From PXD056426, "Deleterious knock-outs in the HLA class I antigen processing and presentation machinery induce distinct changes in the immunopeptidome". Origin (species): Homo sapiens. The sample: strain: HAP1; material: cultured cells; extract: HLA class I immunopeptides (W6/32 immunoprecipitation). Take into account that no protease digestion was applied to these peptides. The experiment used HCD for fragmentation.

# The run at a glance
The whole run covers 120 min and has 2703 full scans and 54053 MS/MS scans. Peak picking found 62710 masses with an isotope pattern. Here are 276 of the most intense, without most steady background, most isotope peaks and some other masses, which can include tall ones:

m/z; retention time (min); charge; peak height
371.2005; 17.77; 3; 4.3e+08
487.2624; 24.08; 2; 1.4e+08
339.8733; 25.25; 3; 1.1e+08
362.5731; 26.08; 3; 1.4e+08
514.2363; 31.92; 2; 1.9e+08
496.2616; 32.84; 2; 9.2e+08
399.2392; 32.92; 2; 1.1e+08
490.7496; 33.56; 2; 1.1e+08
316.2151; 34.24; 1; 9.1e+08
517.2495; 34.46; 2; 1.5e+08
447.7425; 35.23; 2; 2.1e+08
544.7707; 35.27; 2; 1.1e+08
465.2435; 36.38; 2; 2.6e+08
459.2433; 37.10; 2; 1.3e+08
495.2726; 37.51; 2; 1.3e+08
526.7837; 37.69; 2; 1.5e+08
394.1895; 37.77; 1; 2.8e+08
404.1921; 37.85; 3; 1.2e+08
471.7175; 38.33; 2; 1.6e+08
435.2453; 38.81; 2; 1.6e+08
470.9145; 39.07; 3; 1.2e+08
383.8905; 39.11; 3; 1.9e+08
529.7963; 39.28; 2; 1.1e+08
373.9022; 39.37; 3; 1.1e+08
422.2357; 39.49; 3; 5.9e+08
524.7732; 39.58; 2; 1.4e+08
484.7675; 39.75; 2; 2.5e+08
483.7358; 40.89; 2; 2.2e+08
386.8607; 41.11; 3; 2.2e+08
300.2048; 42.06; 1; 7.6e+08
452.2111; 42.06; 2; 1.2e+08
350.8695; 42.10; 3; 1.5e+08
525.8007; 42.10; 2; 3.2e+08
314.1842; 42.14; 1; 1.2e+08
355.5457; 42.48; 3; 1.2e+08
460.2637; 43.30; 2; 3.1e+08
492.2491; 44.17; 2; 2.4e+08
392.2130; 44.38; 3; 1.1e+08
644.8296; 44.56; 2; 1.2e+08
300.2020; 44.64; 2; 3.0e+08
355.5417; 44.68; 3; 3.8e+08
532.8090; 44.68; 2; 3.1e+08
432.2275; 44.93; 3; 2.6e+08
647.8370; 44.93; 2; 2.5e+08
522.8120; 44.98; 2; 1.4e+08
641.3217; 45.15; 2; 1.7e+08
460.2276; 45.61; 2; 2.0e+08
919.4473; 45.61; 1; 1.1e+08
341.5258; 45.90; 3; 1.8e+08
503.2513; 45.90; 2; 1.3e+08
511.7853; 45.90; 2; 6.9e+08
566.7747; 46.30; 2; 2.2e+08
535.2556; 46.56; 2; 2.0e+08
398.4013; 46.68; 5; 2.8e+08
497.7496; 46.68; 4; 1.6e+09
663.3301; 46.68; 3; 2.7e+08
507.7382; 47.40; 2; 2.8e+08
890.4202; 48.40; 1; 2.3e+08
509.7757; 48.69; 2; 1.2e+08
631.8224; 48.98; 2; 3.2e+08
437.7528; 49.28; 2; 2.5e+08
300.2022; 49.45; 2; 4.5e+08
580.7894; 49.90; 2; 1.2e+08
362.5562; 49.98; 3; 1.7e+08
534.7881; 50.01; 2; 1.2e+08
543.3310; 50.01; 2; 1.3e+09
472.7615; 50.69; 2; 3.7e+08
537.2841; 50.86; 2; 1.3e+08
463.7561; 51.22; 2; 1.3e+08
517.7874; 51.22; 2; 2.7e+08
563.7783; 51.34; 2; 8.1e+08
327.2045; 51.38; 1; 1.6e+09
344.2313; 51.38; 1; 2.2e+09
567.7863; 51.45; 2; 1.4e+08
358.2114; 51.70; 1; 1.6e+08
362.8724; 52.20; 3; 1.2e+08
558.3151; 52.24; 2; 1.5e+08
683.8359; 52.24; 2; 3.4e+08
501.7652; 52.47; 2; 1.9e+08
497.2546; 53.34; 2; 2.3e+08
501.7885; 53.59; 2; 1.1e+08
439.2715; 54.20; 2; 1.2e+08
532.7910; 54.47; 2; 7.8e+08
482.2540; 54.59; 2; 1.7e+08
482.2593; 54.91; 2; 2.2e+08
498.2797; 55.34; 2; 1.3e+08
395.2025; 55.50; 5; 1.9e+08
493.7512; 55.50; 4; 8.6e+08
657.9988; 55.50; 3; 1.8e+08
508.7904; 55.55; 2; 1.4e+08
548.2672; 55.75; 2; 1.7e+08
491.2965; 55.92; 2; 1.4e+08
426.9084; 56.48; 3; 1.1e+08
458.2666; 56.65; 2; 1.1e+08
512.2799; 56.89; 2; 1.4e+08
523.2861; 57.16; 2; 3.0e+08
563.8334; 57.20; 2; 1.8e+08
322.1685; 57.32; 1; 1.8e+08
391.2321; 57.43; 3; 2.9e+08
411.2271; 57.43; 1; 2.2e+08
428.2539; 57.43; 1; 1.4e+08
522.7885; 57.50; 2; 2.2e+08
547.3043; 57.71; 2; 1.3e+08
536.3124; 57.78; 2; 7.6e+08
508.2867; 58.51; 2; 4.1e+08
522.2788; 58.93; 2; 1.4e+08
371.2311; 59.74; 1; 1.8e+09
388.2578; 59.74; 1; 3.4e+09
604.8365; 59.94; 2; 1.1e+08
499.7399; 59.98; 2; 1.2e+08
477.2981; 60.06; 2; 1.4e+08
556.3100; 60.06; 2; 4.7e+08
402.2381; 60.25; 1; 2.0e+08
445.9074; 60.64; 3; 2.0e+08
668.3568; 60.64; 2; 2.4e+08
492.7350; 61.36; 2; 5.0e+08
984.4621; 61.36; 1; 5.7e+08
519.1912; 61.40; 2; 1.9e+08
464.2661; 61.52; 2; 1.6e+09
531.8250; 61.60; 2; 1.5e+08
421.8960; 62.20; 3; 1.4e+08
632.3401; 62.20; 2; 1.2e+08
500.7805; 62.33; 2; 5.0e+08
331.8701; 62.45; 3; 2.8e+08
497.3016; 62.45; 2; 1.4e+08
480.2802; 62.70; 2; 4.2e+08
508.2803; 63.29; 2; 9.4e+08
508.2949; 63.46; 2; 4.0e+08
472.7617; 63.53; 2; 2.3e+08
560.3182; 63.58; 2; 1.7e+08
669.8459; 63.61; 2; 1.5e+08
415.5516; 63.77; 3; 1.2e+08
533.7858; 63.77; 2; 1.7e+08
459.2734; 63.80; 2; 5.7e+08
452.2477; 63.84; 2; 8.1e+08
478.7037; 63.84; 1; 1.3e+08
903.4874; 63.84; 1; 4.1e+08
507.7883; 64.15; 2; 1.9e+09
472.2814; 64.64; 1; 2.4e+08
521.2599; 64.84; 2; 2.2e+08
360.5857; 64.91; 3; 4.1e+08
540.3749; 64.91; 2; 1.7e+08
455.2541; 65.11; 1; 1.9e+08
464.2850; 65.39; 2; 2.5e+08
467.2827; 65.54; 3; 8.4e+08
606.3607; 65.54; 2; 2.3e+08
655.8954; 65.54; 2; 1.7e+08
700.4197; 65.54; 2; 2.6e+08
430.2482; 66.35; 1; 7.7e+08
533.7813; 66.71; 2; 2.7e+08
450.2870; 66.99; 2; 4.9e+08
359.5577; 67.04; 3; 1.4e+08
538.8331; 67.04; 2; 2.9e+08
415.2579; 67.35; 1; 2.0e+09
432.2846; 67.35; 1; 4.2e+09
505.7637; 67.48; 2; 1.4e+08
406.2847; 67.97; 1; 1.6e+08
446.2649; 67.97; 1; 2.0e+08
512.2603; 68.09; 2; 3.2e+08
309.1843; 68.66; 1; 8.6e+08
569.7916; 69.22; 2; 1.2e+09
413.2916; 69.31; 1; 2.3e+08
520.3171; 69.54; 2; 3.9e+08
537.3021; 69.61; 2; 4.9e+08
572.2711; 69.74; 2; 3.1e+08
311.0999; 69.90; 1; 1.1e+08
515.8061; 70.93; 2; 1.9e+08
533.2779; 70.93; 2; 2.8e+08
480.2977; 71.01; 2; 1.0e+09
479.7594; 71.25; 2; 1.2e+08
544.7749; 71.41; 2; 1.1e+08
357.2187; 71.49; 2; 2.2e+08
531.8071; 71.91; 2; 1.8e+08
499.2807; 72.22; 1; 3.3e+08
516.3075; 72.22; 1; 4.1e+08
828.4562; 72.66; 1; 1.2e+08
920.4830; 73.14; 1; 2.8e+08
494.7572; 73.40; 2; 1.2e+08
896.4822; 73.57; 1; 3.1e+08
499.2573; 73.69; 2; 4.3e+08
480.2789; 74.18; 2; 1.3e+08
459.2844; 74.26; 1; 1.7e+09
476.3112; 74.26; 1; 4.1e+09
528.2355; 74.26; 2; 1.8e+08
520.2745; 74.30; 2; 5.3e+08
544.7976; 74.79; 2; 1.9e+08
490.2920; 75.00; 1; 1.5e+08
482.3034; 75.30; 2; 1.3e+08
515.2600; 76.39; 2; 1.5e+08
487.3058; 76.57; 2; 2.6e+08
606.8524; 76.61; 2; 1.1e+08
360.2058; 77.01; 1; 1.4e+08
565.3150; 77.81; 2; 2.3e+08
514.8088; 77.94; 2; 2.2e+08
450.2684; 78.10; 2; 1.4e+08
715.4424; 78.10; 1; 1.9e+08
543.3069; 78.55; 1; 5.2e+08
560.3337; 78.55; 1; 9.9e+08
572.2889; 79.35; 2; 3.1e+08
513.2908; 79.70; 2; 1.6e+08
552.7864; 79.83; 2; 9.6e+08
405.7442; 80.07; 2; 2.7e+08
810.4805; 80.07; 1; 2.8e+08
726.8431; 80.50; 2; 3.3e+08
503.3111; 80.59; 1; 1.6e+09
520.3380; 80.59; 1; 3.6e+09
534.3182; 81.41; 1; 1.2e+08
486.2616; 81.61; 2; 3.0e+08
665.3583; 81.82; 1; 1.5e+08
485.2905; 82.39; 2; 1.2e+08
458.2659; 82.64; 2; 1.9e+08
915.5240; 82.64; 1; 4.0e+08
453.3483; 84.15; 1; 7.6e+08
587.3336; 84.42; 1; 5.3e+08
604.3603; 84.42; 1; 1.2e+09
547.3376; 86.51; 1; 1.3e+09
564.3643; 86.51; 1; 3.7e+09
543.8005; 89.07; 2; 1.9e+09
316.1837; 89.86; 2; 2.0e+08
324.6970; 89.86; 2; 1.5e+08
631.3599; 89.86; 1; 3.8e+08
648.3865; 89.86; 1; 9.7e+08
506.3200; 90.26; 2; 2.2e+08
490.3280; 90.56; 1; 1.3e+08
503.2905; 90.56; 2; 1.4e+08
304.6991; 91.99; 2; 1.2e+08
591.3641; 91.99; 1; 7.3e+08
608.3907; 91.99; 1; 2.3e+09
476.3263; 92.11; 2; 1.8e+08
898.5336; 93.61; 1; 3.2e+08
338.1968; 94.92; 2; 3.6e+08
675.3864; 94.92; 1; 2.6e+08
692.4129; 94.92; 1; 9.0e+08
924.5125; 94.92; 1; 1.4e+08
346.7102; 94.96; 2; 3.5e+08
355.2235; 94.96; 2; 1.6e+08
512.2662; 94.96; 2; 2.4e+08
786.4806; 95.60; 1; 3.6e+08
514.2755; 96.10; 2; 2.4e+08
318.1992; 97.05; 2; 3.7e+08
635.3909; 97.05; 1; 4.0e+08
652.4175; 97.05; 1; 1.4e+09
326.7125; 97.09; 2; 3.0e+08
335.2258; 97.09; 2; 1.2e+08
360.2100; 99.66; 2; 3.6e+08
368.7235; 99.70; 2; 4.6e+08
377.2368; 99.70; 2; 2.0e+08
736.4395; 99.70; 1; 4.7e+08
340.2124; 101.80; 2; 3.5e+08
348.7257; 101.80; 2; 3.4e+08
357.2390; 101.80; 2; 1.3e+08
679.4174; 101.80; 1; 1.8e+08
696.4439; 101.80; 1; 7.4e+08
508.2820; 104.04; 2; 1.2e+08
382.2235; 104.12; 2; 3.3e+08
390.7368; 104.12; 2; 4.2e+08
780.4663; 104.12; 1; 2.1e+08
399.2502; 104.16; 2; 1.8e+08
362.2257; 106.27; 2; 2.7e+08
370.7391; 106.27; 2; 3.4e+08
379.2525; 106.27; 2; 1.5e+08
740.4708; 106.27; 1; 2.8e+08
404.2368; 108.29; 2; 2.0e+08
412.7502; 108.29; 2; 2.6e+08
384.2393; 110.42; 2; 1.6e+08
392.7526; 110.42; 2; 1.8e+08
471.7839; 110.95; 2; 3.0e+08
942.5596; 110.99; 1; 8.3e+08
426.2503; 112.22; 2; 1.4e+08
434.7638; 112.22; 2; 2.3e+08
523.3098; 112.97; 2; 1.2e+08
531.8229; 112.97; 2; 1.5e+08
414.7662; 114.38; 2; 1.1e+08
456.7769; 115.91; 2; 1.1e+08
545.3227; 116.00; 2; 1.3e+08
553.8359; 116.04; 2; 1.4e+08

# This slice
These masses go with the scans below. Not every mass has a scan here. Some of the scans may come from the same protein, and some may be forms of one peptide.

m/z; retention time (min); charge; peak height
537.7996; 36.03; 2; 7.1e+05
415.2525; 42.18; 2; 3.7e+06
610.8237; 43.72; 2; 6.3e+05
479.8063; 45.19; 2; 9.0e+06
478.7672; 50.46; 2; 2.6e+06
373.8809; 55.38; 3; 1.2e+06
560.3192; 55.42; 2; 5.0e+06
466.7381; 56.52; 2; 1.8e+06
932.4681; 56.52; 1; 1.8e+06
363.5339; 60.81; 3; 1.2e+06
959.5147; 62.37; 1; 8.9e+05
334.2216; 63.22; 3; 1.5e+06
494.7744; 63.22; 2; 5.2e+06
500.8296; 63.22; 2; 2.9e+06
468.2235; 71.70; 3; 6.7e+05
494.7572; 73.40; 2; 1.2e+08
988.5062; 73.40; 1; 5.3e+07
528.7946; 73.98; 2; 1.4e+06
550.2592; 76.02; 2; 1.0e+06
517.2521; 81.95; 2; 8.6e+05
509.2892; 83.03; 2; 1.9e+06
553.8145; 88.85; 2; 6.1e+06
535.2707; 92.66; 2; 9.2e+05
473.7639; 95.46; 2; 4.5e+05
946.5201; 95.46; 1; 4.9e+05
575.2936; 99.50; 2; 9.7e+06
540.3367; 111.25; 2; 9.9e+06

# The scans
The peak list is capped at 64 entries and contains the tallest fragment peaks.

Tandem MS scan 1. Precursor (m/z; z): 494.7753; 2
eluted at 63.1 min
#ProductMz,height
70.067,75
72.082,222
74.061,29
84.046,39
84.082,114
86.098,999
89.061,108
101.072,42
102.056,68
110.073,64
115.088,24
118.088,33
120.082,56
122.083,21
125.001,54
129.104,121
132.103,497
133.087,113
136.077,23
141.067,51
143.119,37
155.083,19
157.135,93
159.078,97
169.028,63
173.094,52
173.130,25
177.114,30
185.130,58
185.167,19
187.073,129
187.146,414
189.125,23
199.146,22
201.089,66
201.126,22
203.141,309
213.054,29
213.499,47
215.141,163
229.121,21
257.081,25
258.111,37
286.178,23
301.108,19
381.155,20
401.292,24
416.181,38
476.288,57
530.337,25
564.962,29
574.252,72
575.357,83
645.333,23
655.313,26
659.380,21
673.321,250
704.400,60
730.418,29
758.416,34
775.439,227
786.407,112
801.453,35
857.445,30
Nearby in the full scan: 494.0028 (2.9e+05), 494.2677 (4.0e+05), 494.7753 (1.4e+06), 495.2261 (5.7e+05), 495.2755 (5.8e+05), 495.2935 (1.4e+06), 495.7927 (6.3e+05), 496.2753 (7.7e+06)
Proposed peptide: KENSDVIAL (prob. 0.99)
Protein: CAP-Gly domain-containing linker protein 1 (CLIP1, P30622)
Identified fragments: 86.10 imm L/I, 132.10 y1, 203.14 y2, 673.32 b6, 72.08 imm V, 84.08 imm K-NH3, 786.41 b7, 574.25 b5, 102.06 imm E, 185.13 y2-H2O, 84.05 imm E-H2O, 416.18 int NSDV, 758.42 a7, 857.45 b8, 655.31 b6-H2O, 645.33 a6
Probable second peptide in the scan: TLAEVSTRL (2+, m/z 495.29): 215.14 b2, 286.18 b3, 476.29 y4, 575.36 y5, 704.40 y6, 775.44 y7

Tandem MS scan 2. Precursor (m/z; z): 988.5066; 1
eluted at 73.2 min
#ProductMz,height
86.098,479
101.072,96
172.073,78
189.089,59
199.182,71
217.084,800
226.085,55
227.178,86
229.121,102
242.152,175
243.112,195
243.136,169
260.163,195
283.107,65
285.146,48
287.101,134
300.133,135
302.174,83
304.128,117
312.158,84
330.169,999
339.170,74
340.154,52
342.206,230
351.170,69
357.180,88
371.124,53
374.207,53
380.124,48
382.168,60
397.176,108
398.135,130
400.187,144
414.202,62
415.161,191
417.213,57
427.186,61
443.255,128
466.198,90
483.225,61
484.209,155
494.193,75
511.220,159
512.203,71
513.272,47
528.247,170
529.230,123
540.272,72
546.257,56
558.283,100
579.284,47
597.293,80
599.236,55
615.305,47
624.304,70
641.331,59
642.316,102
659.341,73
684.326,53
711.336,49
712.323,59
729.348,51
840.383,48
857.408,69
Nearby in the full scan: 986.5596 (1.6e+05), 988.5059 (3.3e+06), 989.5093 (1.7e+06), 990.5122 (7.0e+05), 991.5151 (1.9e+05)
Proposed peptide: SEILDGNQL (prob. 0.99)
Protein: Cold shock domain-containing protein E1 (CSDE1, O75534)
Identified fragments: 330.17 b3, 217.08 b2, 86.10 imm L/I, 342.21 int ILD, 260.16 y2, 243.11 int NQ, 415.16 int DGNQ, 242.15 y2-H2O, 528.25 y5-H2O, 243.14 int EI, 400.19 int LDGN, 300.13 int GNQ, 287.10 int DGN, 443.26 b4, 529.23 y5-NH3, 642.32 y6-NH3, 229.12 int LD, 558.28 b5, 101.07 imm Q, 227.18 int IL, 302.17 a3, 597.29 b6-H2O, 172.07 int GN, 659.34 y6, 540.27 b5-H2O, 199.18 int IL-CO, 857.41 b8, 414.20 y4-NH3, 189.09 a2, 712.32 b7-NH3, 641.33 y6-H2O, 546.26 y5, 374.21 y3, 729.35 b7, 711.34 b7-H2O, 840.38 b8-NH3, 615.31 b6

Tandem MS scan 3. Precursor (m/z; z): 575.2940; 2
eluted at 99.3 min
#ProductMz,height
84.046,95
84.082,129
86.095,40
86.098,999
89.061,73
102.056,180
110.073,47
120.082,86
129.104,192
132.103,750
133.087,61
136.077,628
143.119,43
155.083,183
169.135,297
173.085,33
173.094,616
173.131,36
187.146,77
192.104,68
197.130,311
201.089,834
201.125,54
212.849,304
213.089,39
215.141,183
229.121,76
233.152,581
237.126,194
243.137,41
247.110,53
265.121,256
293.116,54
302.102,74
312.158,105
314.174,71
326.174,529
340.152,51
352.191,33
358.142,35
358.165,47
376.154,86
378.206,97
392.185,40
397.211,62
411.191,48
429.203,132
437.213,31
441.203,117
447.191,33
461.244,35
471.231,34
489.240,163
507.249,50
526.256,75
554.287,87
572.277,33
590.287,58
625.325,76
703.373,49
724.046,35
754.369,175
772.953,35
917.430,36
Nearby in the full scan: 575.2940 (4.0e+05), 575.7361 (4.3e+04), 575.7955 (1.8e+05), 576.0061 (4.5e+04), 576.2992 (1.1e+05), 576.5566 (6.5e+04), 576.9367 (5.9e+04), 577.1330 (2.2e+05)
Proposed peptide: AELDPVEYTL (prob. 0.99)
Protein: Ribonuclease P protein subunit p20 (POP7, O75817)
Identified fragments: 86.10 imm L/I, 201.09 b2, 132.10 y1, 136.08 imm Y, 173.09 a2, 233.15 y2, 326.17 int LDP, 197.13 int PV, 169.14 int PV-CO, 265.12 int YT, 237.13 int YT-CO, 215.14 y2-H2O, 102.06 imm E, 754.37 b7, 489.24 int PVEY, 429.20 b4, 441.20 int DPVE, 312.16 int DPV, 378.21 y3-H2O, 84.05 imm E-H2O, 625.33 b6, 229.12 int LD, 526.26 b5, 314.17 b3, 590.29 int PVEYT, 201.13 int LD-CO, 293.12 int EY, 247.11 int YT-H2O, 340.15 int ELD-H2O, 507.25 y4-H2O, 703.37 y6-H2O, 411.19 b4-H2O, 358.17 int ELD, 243.14 int EL, 392.19 int VEY, 213.09 int DP, 917.43 b8

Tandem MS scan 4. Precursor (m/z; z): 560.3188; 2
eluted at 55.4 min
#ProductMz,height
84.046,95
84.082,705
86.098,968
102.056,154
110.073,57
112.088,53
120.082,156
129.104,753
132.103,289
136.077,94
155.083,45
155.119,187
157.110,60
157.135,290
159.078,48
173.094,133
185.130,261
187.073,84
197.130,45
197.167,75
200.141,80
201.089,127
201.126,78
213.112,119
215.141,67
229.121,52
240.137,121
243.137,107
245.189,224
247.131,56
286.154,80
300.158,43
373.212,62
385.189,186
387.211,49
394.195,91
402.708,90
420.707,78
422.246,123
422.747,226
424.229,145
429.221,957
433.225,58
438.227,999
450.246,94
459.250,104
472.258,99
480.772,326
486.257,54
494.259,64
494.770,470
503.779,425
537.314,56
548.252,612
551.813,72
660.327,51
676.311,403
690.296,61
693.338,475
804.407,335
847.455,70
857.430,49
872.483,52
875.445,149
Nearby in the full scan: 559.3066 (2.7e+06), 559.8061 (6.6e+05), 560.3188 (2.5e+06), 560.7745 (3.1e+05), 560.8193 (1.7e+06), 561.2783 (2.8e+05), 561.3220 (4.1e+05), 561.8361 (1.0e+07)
Proposed peptide: REFDQKALL (prob. 0.99)
Protein: Guanine nucleotide-binding protein subunit alpha-12 (GNA12, Q03113)
Identified fragments: 438.23 b7 2+, 86.10 imm L/I, 429.22 b7-H2O 2+, 84.08 imm K-NH3, 548.25 b4, 494.77 b8 2+, 676.31 b5, 804.41 b6, 157.14 int AL-CO, 132.10 y1, 185.13 int AL, 245.19 y2, 120.08 imm F, 102.06 imm E, 875.45 b7, 84.05 imm E-H2O, 394.20 b6-NH3 2+, 402.71 b6 2+, 200.14 int KA, 286.15 b2, 847.46 a7, 433.23 b3, 486.26 b8-NH3 2+, 112.09 imm R-NH3, 857.43 b7-H2O

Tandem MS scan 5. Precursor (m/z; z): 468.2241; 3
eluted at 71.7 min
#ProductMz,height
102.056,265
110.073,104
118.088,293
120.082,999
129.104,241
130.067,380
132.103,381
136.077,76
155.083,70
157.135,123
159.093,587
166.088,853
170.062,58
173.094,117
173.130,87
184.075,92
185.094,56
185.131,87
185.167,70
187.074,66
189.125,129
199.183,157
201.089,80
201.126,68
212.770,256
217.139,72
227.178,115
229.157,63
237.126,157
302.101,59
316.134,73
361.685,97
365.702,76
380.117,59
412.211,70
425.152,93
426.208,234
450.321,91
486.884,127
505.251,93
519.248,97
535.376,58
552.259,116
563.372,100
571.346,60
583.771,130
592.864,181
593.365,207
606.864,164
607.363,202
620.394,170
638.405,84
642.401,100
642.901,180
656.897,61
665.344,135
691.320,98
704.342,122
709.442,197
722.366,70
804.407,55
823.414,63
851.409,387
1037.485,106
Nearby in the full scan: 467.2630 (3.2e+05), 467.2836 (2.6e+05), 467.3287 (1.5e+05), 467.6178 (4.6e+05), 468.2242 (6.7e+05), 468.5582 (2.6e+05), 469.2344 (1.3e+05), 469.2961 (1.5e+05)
Proposed peptide: REHEIGEWEAF (prob. 0.99)
Protein: Ras association domain-containing protein 3 (RASSF3, Q86WH2)
Identified fragments: 120.08 imm F, 166.09 y1, 159.09 imm W, 851.41 b7, 102.06 imm E, 426.21 b7 2+, 237.13 y2, 665.34 b5, 583.77 b9 2+, 173.09 int EA-CO, 552.26 b4, 1037.49 b8, 110.07 imm H, 519.25 b8 2+, 361.69 b6 2+, 201.09 int EA, 316.13 int EW, 722.37 b6, 187.07 int GE, 823.41 a7

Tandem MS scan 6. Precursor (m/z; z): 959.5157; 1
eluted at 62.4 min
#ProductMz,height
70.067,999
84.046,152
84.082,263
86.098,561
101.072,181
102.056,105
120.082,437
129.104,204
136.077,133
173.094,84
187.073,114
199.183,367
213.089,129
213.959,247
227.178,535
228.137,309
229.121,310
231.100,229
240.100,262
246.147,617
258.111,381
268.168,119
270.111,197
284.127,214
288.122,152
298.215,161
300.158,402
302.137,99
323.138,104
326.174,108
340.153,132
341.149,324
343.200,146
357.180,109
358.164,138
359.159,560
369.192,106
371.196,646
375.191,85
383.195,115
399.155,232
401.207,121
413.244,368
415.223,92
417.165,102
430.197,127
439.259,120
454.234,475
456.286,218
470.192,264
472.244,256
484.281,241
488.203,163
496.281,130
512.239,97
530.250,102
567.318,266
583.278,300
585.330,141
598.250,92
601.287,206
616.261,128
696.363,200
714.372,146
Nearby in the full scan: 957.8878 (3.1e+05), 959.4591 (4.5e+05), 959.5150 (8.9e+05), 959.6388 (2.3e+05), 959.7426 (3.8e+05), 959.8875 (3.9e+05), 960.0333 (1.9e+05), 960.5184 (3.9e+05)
Proposed peptide: LADATIEIN (prob. 0.75) / ILADATEQV (prob. 0.15)
The fragments do not clearly separate these candidates.
Identified fragments (top candidate): 371.20 b4, 246.15 y2, 86.10 imm L/I, 359.16 int ADAT, 454.23 b5-H2O, 300.16 b3, 258.11 int ADA, 228.14 y2-H2O, 567.32 b6-H2O, 472.24 b5, 696.36 b7-H2O, 270.11 int DAT-H2O, 84.05 imm E-H2O, 288.12 int DAT, 343.20 a4, 714.37 b7, 585.33 b6, 401.21 int DATI, 357.18 y3-H2O, 102.06 imm E, 415.22 int ATIE, 375.19 y3

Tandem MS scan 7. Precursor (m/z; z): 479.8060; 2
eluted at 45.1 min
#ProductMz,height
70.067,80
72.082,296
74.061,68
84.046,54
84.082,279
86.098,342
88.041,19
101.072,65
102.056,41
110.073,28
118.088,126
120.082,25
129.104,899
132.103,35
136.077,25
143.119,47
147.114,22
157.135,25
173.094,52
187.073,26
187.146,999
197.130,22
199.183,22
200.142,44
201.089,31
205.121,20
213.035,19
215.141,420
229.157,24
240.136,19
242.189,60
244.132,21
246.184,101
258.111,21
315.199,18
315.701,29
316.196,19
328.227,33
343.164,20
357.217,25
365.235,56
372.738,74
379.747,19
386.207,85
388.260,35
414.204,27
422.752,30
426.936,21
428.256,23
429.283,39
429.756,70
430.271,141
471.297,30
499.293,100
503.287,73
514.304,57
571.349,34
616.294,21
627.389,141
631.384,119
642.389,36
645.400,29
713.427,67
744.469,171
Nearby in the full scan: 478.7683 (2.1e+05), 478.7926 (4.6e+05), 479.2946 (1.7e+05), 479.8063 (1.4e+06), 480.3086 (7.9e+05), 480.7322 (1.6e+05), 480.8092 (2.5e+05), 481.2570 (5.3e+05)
Proposed peptide: TLLKDAAKV (prob. 0.99)
Protein: Ubiquitin carboxyl-terminal hydrolase isozyme L1 (UCHL1, P09936)
Identified fragments: 187.15 a2, 215.14 b2, 86.10 imm L/I, 72.08 imm V, 84.08 imm K-NH3, 744.47 y7, 118.09 y1, 631.38 y6, 246.18 y2, 386.21 int KDAA, 372.74 y7 2+, 503.29 y5, 74.06 a1, 713.43 b7, 242.19 int LK, 200.14 int AK, 429.28 y8 2+, 642.39 b6, 388.26 y4, 571.35 b5, 328.23 b3, 471.30 precursor-NH3 2+, 187.07 int DA, 357.22 b7 2+, 229.16 y2-NH3, 428.26 int LKDA, 197.13 b2-H2O, 258.11 int DAA, 244.13 int KD, 316.20 y6 2+, 88.04 imm D

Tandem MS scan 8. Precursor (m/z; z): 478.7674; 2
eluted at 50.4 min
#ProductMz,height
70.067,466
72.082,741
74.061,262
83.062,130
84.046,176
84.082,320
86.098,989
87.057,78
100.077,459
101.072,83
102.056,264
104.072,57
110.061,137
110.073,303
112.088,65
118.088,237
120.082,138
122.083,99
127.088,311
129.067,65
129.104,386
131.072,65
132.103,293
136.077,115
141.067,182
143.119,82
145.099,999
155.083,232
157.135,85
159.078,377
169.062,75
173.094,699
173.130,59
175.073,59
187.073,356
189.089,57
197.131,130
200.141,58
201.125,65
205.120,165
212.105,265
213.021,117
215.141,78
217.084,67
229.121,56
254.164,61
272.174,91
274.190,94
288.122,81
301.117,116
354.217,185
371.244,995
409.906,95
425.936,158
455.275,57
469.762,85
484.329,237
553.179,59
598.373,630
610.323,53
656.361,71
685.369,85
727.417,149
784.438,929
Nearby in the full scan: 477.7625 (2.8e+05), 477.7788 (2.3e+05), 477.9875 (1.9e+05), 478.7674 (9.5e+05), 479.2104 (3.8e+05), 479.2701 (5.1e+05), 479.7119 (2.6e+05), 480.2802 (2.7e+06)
Proposed peptide: ATGENLPRV (prob. 0.99)
Protein: Apoptosis inhibitor 5 (API5, Q9BZZ5)
Identified fragments: 145.10 a2, 371.24 y3, 86.10 imm L/I, 784.44 y7, 72.08 imm V, 173.09 b2, 598.37 y5, 70.07 imm P, 100.08 y1-H2O, 159.08 int TG, 187.07 int GE, 212.11 b3-H2O, 102.06 imm E, 74.06 imm T, 484.33 y4, 118.09 y1, 155.08 b2-H2O, 354.22 y3-NH3, 141.07 int TG-H2O, 84.05 imm E-H2O, 727.42 y6, 301.12 int GEN, 274.19 y2, 469.76 precursor-H2O 2+, 288.12 int TGE, 87.06 imm N, 169.06 int GE-H2O, 112.09 imm R-NH3, 254.16 int PR

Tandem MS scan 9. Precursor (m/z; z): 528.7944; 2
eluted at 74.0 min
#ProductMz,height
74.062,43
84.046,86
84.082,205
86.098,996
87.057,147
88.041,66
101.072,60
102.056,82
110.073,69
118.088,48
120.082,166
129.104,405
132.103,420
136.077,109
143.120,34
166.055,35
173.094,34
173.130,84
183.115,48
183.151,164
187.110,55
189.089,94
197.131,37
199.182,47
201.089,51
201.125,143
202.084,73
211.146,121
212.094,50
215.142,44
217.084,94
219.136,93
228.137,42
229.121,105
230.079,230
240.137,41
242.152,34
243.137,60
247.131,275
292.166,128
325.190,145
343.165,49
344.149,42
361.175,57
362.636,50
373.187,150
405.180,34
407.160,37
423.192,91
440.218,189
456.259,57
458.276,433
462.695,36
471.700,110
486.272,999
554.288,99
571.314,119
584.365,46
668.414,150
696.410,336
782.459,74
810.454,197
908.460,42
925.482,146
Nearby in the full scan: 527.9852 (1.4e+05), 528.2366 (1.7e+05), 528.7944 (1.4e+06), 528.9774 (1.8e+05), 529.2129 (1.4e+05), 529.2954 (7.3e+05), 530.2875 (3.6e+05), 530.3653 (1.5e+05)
Proposed peptide: RESIPLNDL (prob. 0.99)
Protein: TBC domain-containing protein kinase-like protein (TBCK, Q8TEA7)
Identified fragments: 486.27 b4, 86.10 imm L/I, 458.28 a4, 132.10 y1, 696.41 b6, 247.13 y2, 230.08 int ND, 810.45 b7, 440.22 int PLND, 183.15 int IP-CO, 373.19 b3, 668.41 a6, 87.06 imm N, 925.48 b8, 325.19 int PLN, 201.13 int SI, 292.17 b5 2+, 211.15 int IP, 571.31 y5, 229.12 y2-H2O, 554.29 y5-NH3, 189.09 int ES-CO, 217.08 int ES, 84.05 imm E-H2O, 173.13 int SI-CO, 102.06 imm E, 782.46 a7, 202.08 int ND-CO, 88.04 imm D, 361.18 y3, 343.17 y3-H2O, 183.12 int SI-H2O, 344.15 y3-NH3, 908.46 b8-NH3, 228.14 int LN

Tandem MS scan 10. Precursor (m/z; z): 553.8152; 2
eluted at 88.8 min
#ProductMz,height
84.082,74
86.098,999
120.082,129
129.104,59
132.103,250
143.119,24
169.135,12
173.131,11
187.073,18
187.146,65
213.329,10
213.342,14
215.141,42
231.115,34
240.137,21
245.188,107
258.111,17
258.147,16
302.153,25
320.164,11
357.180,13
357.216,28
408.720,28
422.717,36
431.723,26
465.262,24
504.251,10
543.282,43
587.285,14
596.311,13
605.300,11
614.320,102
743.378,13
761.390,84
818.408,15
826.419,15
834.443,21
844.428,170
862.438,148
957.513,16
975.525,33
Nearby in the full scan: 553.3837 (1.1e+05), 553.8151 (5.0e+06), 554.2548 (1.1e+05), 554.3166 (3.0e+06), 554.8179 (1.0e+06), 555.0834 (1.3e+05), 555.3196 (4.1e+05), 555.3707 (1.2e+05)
Proposed peptide: KEVGEAFTIL (prob. 0.99)
Protein: DnaJ homolog subfamily C member 7 (DNAJC7, Q99615)
Identified fragments: 86.10 imm L/I, 132.10 y1, 844.43 b8-H2O, 862.44 b8, 120.08 imm F, 245.19 y2, 614.32 b6, 761.39 b7, 84.08 imm K-NH3, 187.15 int TI-CO, 543.28 b5, 215.14 int TI, 422.72 b8-H2O 2+, 975.53 b9, 357.22 b3, 431.72 b8 2+, 302.15 int AFT-H2O, 834.44 a8, 240.14 b2-H2O, 187.07 int GE, 258.11 int GEA, 258.15 b2, 957.51 b9-H2O, 596.31 b6-H2O, 743.38 b7-H2O, 357.18 int VGEA, 320.16 int AFT

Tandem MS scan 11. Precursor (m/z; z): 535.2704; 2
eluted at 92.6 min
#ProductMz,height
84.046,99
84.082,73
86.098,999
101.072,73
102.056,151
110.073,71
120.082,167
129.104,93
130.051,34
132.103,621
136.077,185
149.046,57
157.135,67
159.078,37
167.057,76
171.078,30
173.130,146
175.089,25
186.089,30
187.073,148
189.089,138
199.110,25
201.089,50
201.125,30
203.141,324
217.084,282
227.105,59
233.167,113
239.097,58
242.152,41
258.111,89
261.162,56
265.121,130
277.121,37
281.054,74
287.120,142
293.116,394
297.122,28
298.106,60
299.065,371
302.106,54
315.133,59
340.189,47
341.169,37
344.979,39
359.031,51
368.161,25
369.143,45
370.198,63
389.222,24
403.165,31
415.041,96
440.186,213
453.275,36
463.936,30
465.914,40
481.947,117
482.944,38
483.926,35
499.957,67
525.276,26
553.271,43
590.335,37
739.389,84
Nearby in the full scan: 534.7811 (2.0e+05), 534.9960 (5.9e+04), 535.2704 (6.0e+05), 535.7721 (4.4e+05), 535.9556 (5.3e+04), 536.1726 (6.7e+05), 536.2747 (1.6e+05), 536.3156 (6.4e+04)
Proposed peptide: YEFIQGEAL (prob. 0.99)
Protein: Ethanolamine kinase 1 (ETNK1, Q9HBU6)
Identified fragments: 86.10 imm L/I, 132.10 y1, 293.12 b2, 203.14 y2, 440.19 b3, 136.08 imm Y, 120.08 imm F, 102.06 imm E, 187.07 int GE, 265.12 a2, 233.17 int FI-CO, 84.05 imm E-H2O, 258.11 int GEA, 101.07 imm Q, 315.13 int QGE, 261.16 int FI, 201.09 int EA, 553.27 b4, 242.15 int IQ, 159.08 int GE-CO, 277.12 int EF, 186.09 int QG, 297.12 int QGE-H2O, 525.28 a4, 389.22 int FIQ

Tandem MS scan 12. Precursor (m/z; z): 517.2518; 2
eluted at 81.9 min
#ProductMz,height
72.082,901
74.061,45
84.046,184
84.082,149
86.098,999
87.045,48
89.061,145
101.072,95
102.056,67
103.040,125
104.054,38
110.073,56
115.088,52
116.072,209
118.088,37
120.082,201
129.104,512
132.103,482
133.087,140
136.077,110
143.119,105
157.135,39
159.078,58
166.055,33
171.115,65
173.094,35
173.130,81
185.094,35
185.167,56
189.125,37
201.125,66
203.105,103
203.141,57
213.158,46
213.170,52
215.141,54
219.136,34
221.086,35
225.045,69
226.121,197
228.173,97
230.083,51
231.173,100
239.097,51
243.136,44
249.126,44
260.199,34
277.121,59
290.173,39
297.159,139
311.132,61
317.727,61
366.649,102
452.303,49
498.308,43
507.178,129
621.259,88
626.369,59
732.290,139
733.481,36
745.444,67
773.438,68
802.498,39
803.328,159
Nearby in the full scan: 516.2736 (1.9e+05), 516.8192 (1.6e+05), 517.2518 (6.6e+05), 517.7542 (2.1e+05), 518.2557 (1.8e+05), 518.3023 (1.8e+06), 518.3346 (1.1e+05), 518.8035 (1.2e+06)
Proposed peptide: FEDDPQAVL (prob. 0.99)
Protein: Sulfhydryl oxidase 2 (QSOX2, Q6ZRP7)
Identified fragments: 86.10 imm L/I, 72.08 imm V, 132.10 y1, 120.08 imm F, 226.12 int PQ, 84.05 imm E-H2O, 803.33 b7, 297.16 int PQA, 732.29 b6, 507.18 b4, 143.12 int AV-CO, 231.17 y2, 101.07 imm Q, 102.06 imm E, 171.12 int AV, 277.12 b2, 213.16 y2-H2O, 249.13 a2

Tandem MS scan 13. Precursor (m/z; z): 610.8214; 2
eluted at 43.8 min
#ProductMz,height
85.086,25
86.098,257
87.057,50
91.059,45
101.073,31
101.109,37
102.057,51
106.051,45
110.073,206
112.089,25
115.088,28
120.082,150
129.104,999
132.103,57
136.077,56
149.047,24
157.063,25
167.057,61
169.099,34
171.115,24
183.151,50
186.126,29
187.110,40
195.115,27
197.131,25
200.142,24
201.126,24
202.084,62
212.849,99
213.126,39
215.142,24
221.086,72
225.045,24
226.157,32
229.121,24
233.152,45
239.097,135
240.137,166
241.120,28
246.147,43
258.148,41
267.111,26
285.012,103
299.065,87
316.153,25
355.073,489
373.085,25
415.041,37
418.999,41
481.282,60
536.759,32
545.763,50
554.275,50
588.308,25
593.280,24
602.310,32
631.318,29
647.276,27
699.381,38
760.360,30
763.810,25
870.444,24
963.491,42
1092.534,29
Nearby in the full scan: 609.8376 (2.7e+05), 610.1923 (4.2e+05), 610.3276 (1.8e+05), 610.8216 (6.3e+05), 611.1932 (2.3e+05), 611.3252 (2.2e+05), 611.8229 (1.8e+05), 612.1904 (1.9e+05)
Proposed peptide: KEMEEKISNL (prob. 0.99)
Protein: Ankycorbin (RAI14, Q9P0K7)
Identified fragments: 86.10 imm L/I, 240.14 b2-H2O, 132.10 y1, 102.06 imm E, 87.06 imm N, 246.15 y2, 963.49 y8, 258.15 b2, 101.11 a1, 536.76 b9-NH3 2+, 602.31 precursor-NH3 2+, 1092.53 y9, 241.12 b2-NH3, 647.28 b5, 316.15 y3-NH3, 229.12 y2-NH3, 870.44 b7-H2O

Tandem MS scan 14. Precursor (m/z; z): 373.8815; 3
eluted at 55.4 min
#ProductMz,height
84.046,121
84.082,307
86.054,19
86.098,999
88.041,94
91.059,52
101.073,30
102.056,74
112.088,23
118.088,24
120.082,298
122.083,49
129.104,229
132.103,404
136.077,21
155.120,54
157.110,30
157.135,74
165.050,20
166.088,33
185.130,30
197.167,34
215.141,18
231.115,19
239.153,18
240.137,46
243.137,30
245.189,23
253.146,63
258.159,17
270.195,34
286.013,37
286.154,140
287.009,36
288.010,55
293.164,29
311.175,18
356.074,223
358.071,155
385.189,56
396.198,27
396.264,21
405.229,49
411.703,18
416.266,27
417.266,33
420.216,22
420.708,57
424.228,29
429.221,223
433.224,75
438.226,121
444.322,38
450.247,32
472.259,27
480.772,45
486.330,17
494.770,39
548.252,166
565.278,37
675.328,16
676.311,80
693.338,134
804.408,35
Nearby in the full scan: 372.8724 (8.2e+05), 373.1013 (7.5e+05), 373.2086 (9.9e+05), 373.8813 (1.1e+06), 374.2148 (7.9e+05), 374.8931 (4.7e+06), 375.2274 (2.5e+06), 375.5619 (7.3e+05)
Same neutral mass as scan 4, at another charge and at about the same time. Recurring here: scan 4's b3, b4, b5, b6, b7 2+, b8 2+, y1 and y2.
Proposed peptide: REFDQKALL (prob. 0.99)
Protein: Guanine nucleotide-binding protein subunit alpha-12 (GNA12, Q03113)
Identified fragments: 86.10 imm L/I, 132.10 y1, 84.08 imm K-NH3, 120.08 imm F, 429.22 b7-H2O 2+, 548.25 b4, 286.15 b2, 84.05 imm E-H2O, 438.23 b7 2+, 88.04 imm D, 676.31 b5, 433.22 b3, 157.14 int AL-CO, 102.06 imm E, 405.23 a3, 494.77 b8 2+, 444.32 y4, 804.41 b6, 101.07 imm Q, 185.13 int AL, 112.09 imm R-NH3, 245.19 y2, 258.16 a2

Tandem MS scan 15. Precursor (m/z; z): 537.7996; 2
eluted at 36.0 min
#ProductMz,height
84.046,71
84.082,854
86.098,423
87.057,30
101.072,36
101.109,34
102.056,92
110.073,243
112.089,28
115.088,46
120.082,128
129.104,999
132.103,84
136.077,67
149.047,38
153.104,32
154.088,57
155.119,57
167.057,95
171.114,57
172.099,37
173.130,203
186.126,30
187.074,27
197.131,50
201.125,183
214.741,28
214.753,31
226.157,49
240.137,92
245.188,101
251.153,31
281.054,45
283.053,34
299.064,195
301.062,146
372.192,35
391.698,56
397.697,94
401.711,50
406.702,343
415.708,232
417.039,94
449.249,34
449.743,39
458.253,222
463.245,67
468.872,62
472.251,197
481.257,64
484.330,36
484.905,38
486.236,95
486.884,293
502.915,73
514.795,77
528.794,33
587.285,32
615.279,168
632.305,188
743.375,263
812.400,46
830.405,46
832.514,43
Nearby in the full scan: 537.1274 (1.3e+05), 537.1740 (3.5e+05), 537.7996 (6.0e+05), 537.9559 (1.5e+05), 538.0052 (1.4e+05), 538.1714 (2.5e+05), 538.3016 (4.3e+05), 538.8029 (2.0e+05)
Proposed peptide: REAEEKSLL (prob. 0.95)
Protein: Protein GPR108 (GPR108, Q9NPR9)
Identified fragments: 84.08 imm K-NH3, 86.10 imm L/I, 406.70 b7-H2O 2+, 743.38 b6, 415.71 b7 2+, 472.25 b8 2+, 615.28 b5, 245.19 y2, 486.24 b4, 102.06 imm E, 132.10 y1, 84.05 imm E-H2O, 463.25 b8-H2O 2+, 830.41 b7, 812.40 b7-H2O, 372.19 b6 2+, 101.11 imm K, 528.79 precursor-H2O 2+, 587.29 a5, 112.09 imm R-NH3

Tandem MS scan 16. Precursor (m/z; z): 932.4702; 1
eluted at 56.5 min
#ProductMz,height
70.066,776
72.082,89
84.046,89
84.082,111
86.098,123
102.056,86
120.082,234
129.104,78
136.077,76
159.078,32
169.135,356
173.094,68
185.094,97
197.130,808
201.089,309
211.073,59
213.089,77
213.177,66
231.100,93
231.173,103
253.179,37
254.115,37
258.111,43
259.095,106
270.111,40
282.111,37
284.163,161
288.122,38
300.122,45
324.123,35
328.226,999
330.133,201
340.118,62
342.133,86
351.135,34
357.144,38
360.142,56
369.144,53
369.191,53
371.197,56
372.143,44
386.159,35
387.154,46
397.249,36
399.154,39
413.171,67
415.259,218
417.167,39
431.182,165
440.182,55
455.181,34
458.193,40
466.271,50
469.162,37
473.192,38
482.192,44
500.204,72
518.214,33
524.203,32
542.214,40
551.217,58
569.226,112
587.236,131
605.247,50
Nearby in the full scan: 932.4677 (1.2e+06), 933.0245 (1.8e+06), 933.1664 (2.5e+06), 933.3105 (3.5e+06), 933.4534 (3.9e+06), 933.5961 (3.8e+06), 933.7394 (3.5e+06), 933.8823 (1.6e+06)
Proposed peptide: AEETSSPVI (prob. 0.99)
Protein: Ankyrin repeat and LEM domain-containing protein 2 (ANKLE2, Q86XL3)
Identified fragments: 328.23 y3, 197.13 int PV, 70.07 imm P, 169.14 int PV-CO, 201.09 b2, 415.26 y4, 330.13 b3, 431.18 b4, 284.16 int SPV, 587.24 b6-H2O, 86.10 imm L/I, 259.10 int EE, 231.17 y2, 185.09 int SP, 231.10 int ET, 84.05 imm E-H2O, 72.08 imm V, 342.13 int EET-H2O, 102.06 imm E, 213.09 int ET-H2O, 500.20 b5-H2O, 173.09 a2, 413.17 b4-H2O, 371.20 int SSPV, 360.14 int EET, 605.25 b6, 397.25 y4-H2O, 518.21 b5

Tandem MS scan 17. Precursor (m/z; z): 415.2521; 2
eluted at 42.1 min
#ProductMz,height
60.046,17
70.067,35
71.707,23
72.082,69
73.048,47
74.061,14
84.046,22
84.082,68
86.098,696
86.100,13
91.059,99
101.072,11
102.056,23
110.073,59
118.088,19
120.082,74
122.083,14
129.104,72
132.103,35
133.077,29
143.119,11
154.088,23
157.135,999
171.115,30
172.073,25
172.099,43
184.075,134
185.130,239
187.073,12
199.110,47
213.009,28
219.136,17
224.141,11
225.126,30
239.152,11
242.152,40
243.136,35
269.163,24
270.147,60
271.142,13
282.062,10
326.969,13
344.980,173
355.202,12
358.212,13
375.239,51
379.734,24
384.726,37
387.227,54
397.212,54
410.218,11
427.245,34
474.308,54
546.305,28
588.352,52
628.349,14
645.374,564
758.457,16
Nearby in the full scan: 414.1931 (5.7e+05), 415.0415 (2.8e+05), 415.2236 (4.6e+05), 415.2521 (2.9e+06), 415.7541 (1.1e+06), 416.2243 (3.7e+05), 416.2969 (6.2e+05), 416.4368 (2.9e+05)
Proposed peptide: ALGNVRTV (prob. 0.99)
Protein: Mitochondrial potassium channel ATP-binding subunit (ABCB8, Q9NUT2)
Identified fragments: 157.14 a2, 86.10 imm L/I, 645.37 y6, 185.13 b2, 72.08 imm V, 474.31 y4, 588.35 y5, 375.24 y3, 242.15 b3, 427.25 int GNVR, 171.12 int LG, 172.07 int GN, 379.73 y7 2+, 118.09 y1, 219.14 y2, 758.46 y7, 74.06 imm T, 628.35 y6-NH3, 358.21 y3-NH3, 271.14 int GNV, 224.14 b3-H2O, 143.12 int LG-CO

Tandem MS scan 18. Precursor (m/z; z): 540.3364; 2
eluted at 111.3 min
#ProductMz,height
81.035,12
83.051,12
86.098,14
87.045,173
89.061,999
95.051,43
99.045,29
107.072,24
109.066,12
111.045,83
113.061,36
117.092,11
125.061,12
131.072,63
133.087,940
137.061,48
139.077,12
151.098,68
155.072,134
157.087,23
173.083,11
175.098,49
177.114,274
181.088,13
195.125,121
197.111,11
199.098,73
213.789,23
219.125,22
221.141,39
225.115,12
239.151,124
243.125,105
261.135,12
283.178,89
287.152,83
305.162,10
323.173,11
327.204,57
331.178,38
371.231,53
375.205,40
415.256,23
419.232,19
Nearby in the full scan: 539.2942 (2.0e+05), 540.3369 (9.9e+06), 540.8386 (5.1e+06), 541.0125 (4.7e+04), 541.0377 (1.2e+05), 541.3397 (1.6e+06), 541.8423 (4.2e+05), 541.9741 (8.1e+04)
Proposed peptide: none found

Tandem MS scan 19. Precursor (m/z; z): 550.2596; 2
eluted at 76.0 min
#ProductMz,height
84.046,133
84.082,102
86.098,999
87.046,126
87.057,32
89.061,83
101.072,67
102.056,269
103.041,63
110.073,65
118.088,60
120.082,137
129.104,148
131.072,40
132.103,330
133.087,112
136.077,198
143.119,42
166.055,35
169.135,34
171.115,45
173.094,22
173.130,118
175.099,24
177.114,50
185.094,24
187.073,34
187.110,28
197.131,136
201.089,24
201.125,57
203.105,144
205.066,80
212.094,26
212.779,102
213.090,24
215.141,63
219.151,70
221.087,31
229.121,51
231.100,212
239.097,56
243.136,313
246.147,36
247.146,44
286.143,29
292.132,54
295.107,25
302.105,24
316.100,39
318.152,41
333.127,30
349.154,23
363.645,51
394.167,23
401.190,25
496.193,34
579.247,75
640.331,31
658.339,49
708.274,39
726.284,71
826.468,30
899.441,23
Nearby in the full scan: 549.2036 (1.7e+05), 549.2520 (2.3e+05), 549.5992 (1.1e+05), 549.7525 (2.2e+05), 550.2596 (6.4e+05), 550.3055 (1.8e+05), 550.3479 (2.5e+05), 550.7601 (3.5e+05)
Proposed peptide: TEYQGM[Oxidation]IEI (prob. 0.99)
Protein: Cold shock domain-containing protein E1 (CSDE1, O75534)
Identified fragments: 86.10 imm L/I, 132.10 y1, 243.14 y2-H2O, 102.06 imm E, 231.10 b2, 136.08 imm Y, 203.11 a2, 84.05 imm E-H2O, 205.07 int GM[Oxidation], 579.25 b5, 726.28 b6, 101.07 imm Q, 292.13 int YQ, 318.15 int GM[Oxidation]I, 708.27 b6-H2O, 496.19 int YQGM[Oxidation], 333.13 int QGM[Oxidation], 213.09 b2-H2O, 394.17 b3, 349.15 int YQG

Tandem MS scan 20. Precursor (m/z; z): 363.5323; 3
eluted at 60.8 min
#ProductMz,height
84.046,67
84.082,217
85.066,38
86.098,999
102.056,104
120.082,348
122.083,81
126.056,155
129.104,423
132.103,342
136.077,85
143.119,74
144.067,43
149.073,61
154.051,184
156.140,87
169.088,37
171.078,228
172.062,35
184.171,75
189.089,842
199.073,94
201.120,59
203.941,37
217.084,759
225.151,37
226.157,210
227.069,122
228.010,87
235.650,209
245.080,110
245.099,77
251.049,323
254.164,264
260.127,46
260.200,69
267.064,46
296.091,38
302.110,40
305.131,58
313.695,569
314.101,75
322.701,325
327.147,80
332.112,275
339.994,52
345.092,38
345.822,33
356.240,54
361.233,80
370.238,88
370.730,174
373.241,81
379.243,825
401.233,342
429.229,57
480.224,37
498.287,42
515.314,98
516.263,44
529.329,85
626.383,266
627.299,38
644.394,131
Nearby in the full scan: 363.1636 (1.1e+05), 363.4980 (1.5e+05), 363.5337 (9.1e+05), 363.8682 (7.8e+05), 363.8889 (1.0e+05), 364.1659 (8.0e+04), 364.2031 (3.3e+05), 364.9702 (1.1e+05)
Proposed peptide: SEDPRFPKL (prob. 0.95)
Protein: Sulfhydryl oxidase 2 (QSOX2, Q6ZRP7)
Identified fragments: 86.10 imm L/I, 189.09 a2, 379.24 y6 2+, 217.08 b2, 120.08 imm F, 132.10 y1, 401.23 int PRF, 332.11 b3, 626.38 int PRFPK, 254.16 int PR, 84.08 imm K-NH3, 226.16 int PK, 370.73 y6-NH3 2+, 227.07 int ED-H2O, 245.08 int ED, 102.06 imm E, 199.07 b2-H2O, 529.33 int RFPK, 314.10 b3-H2O, 260.20 y2, 84.05 imm E-H2O, 516.26 int DPRF, 498.29 int PRFP

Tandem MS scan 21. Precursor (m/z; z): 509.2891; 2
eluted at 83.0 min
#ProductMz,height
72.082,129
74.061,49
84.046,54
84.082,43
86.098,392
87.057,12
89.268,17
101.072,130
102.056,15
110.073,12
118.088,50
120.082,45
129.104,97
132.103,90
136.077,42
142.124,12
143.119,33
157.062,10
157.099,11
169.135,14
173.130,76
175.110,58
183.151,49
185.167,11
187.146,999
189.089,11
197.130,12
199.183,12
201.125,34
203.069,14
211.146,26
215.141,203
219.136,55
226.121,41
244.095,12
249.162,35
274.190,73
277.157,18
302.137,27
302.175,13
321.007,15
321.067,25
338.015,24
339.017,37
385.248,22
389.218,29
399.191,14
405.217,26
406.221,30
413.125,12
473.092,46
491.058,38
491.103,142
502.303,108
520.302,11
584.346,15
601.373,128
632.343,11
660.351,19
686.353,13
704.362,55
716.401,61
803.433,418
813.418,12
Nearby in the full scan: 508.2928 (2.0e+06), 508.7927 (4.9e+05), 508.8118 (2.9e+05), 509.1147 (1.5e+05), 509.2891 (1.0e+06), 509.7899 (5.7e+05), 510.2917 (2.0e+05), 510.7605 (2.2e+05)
Proposed peptide: TLSDVLDRV (prob. 0.99)
Protein: Dual E2 ubiquitin-conjugating enzyme/E3 ubiquitin-protein ligase BIRC6 (BIRC6, Q9NR09)
Identified fragments: 187.15 a2, 803.43 y7, 86.10 imm L/I, 215.14 b2, 72.08 imm V, 601.37 y5, 502.30 y4, 173.13 int LS-CO, 274.19 y2, 716.40 y6, 118.09 y1, 74.06 a1, 201.13 int LS, 389.22 y3, 302.14 int SDV, 584.35 y5-NH3, 399.19 b4-H2O, 203.07 int SD, 302.18 b3, 197.13 b2-H2O

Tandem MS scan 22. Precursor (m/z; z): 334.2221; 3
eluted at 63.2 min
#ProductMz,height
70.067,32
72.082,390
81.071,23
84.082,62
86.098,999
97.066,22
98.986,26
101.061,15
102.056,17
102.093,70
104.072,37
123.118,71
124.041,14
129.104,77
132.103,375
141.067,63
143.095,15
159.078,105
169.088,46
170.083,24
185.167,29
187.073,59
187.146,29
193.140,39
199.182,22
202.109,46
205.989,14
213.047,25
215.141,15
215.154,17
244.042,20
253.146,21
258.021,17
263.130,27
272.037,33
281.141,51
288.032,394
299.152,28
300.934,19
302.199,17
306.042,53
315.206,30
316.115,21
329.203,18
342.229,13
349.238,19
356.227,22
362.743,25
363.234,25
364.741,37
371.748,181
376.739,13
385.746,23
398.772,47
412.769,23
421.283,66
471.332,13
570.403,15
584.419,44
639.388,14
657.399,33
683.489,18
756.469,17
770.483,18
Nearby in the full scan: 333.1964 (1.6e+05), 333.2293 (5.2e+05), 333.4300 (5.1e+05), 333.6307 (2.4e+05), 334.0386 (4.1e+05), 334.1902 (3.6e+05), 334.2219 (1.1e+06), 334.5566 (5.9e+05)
Proposed peptide: GEKKTLIVL (prob. 0.98)
Protein: Motile sperm domain-containing protein 2 (MOSPD2, Q8NHP6)
Identified fragments: 86.10 imm L/I, 72.08 imm V, 132.10 y1, 159.08 a2, 84.08 imm K-NH3, 187.07 b2, 657.40 b6, 187.15 int TL-CO, 385.75 b7 2+, 329.20 b6 2+, 770.48 b7, 102.06 imm E, 215.14 int TL, 639.39 b6-H2O, 376.74 b7-H2O 2+, 471.33 int KKTL

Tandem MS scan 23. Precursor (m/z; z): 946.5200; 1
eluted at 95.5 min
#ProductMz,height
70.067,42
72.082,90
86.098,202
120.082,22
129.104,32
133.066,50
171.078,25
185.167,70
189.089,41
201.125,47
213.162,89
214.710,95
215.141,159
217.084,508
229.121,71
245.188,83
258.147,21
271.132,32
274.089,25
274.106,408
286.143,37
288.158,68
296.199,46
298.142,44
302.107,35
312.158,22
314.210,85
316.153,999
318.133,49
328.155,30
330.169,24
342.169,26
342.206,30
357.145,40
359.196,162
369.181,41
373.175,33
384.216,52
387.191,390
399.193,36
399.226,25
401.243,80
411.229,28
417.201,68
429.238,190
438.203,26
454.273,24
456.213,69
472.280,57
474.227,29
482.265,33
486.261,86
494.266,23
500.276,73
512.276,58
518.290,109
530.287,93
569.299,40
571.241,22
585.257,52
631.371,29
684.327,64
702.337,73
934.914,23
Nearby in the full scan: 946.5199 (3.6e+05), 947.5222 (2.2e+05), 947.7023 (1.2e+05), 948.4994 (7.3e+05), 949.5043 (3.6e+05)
Proposed peptide: SEVITGDLL (prob. 0.95)
Protein: Solute carrier family 35 member F6 (SLC35F6, Q8N357)
Identified fragments: 316.15 b3, 217.08 b2, 274.11 int TGD, 387.19 int ITGD, 86.10 imm L/I, 429.24 b4, 215.14 int IT, 518.29 y5, 530.29 b5, 72.08 imm V, 213.16 int VI, 314.21 int VIT, 245.19 y2, 401.24 a4, 702.34 b7, 500.28 y5-H2O, 229.12 int EV, 185.17 int VI-CO, 288.16 a3, 684.33 b7-H2O, 512.28 b5-H2O, 201.13 int EV-CO, 296.20 int VIT-H2O, 189.09 a2, 569.30 b6-H2O, 286.14 int GDL, 342.21 y3-H2O, 631.37 y6, 411.23 b4-H2O, 399.23 y4-H2O

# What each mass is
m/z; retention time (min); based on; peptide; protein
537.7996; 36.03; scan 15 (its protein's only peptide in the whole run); REAEEKSLL; GPR108 (rests on one peptide)
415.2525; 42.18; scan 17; ALGNVRTV; ABCB8
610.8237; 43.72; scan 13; KEMEEKISNL; RAI14
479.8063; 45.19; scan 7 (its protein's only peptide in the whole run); TLLKDAAKV; UCHL1 (rests on one peptide)
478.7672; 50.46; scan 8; ATGENLPRV; API5
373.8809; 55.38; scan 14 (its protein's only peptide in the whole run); REFDQKALL; GNA12 (rests on one peptide)
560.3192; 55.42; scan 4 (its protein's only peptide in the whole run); REFDQKALL; GNA12 (rests on one peptide)
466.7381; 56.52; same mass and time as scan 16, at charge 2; AEETSSPVI; ANKLE2
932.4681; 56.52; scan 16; AEETSSPVI; ANKLE2
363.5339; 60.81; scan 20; SEDPRFPKL; QSOX2
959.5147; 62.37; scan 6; LADATIEIN (uncertain); -
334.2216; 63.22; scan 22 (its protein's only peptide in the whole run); GEKKTLIVL; MOSPD2 (rests on one peptide)
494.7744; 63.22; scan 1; KENSDVIAL; CLIP1
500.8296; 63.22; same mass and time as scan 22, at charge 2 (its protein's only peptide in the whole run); GEKKTLIVL; MOSPD2 (rests on one peptide)
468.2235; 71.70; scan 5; REHEIGEWEAF; RASSF3
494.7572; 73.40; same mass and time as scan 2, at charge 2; SEILDGNQL; CSDE1
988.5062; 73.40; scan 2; SEILDGNQL; CSDE1
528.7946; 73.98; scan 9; RESIPLNDL; TBCK
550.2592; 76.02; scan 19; TEYQGM[Oxidation]IEI; CSDE1
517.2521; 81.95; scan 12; FEDDPQAVL; QSOX2
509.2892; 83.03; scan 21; TLSDVLDRV; BIRC6
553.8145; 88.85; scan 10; KEVGEAFTIL; DNAJC7
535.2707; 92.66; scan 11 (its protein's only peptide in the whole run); YEFIQGEAL; ETNK1 (rests on one peptide)
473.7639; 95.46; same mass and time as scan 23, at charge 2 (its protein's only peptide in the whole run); SEVITGDLL; SLC35F6 (rests on one peptide)
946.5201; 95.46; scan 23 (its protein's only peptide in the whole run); SEVITGDLL; SLC35F6 (rests on one peptide)
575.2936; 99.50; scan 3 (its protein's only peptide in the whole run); AELDPVEYTL; POP7 (rests on one peptide)
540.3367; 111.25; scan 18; unknown; -

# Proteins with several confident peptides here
- Scans 2 and 19: 2 peptides of Cold shock domain-containing protein E1 (CSDE1, O75534). These scans cover residues 377-385 and 613-621 of its 798 residues.
- Scans 12 and 20: 2 peptides of Sulfhydryl oxidase 2 (QSOX2, Q6ZRP7). These scans cover residues 455-463 and 520-528 of its 698 residues.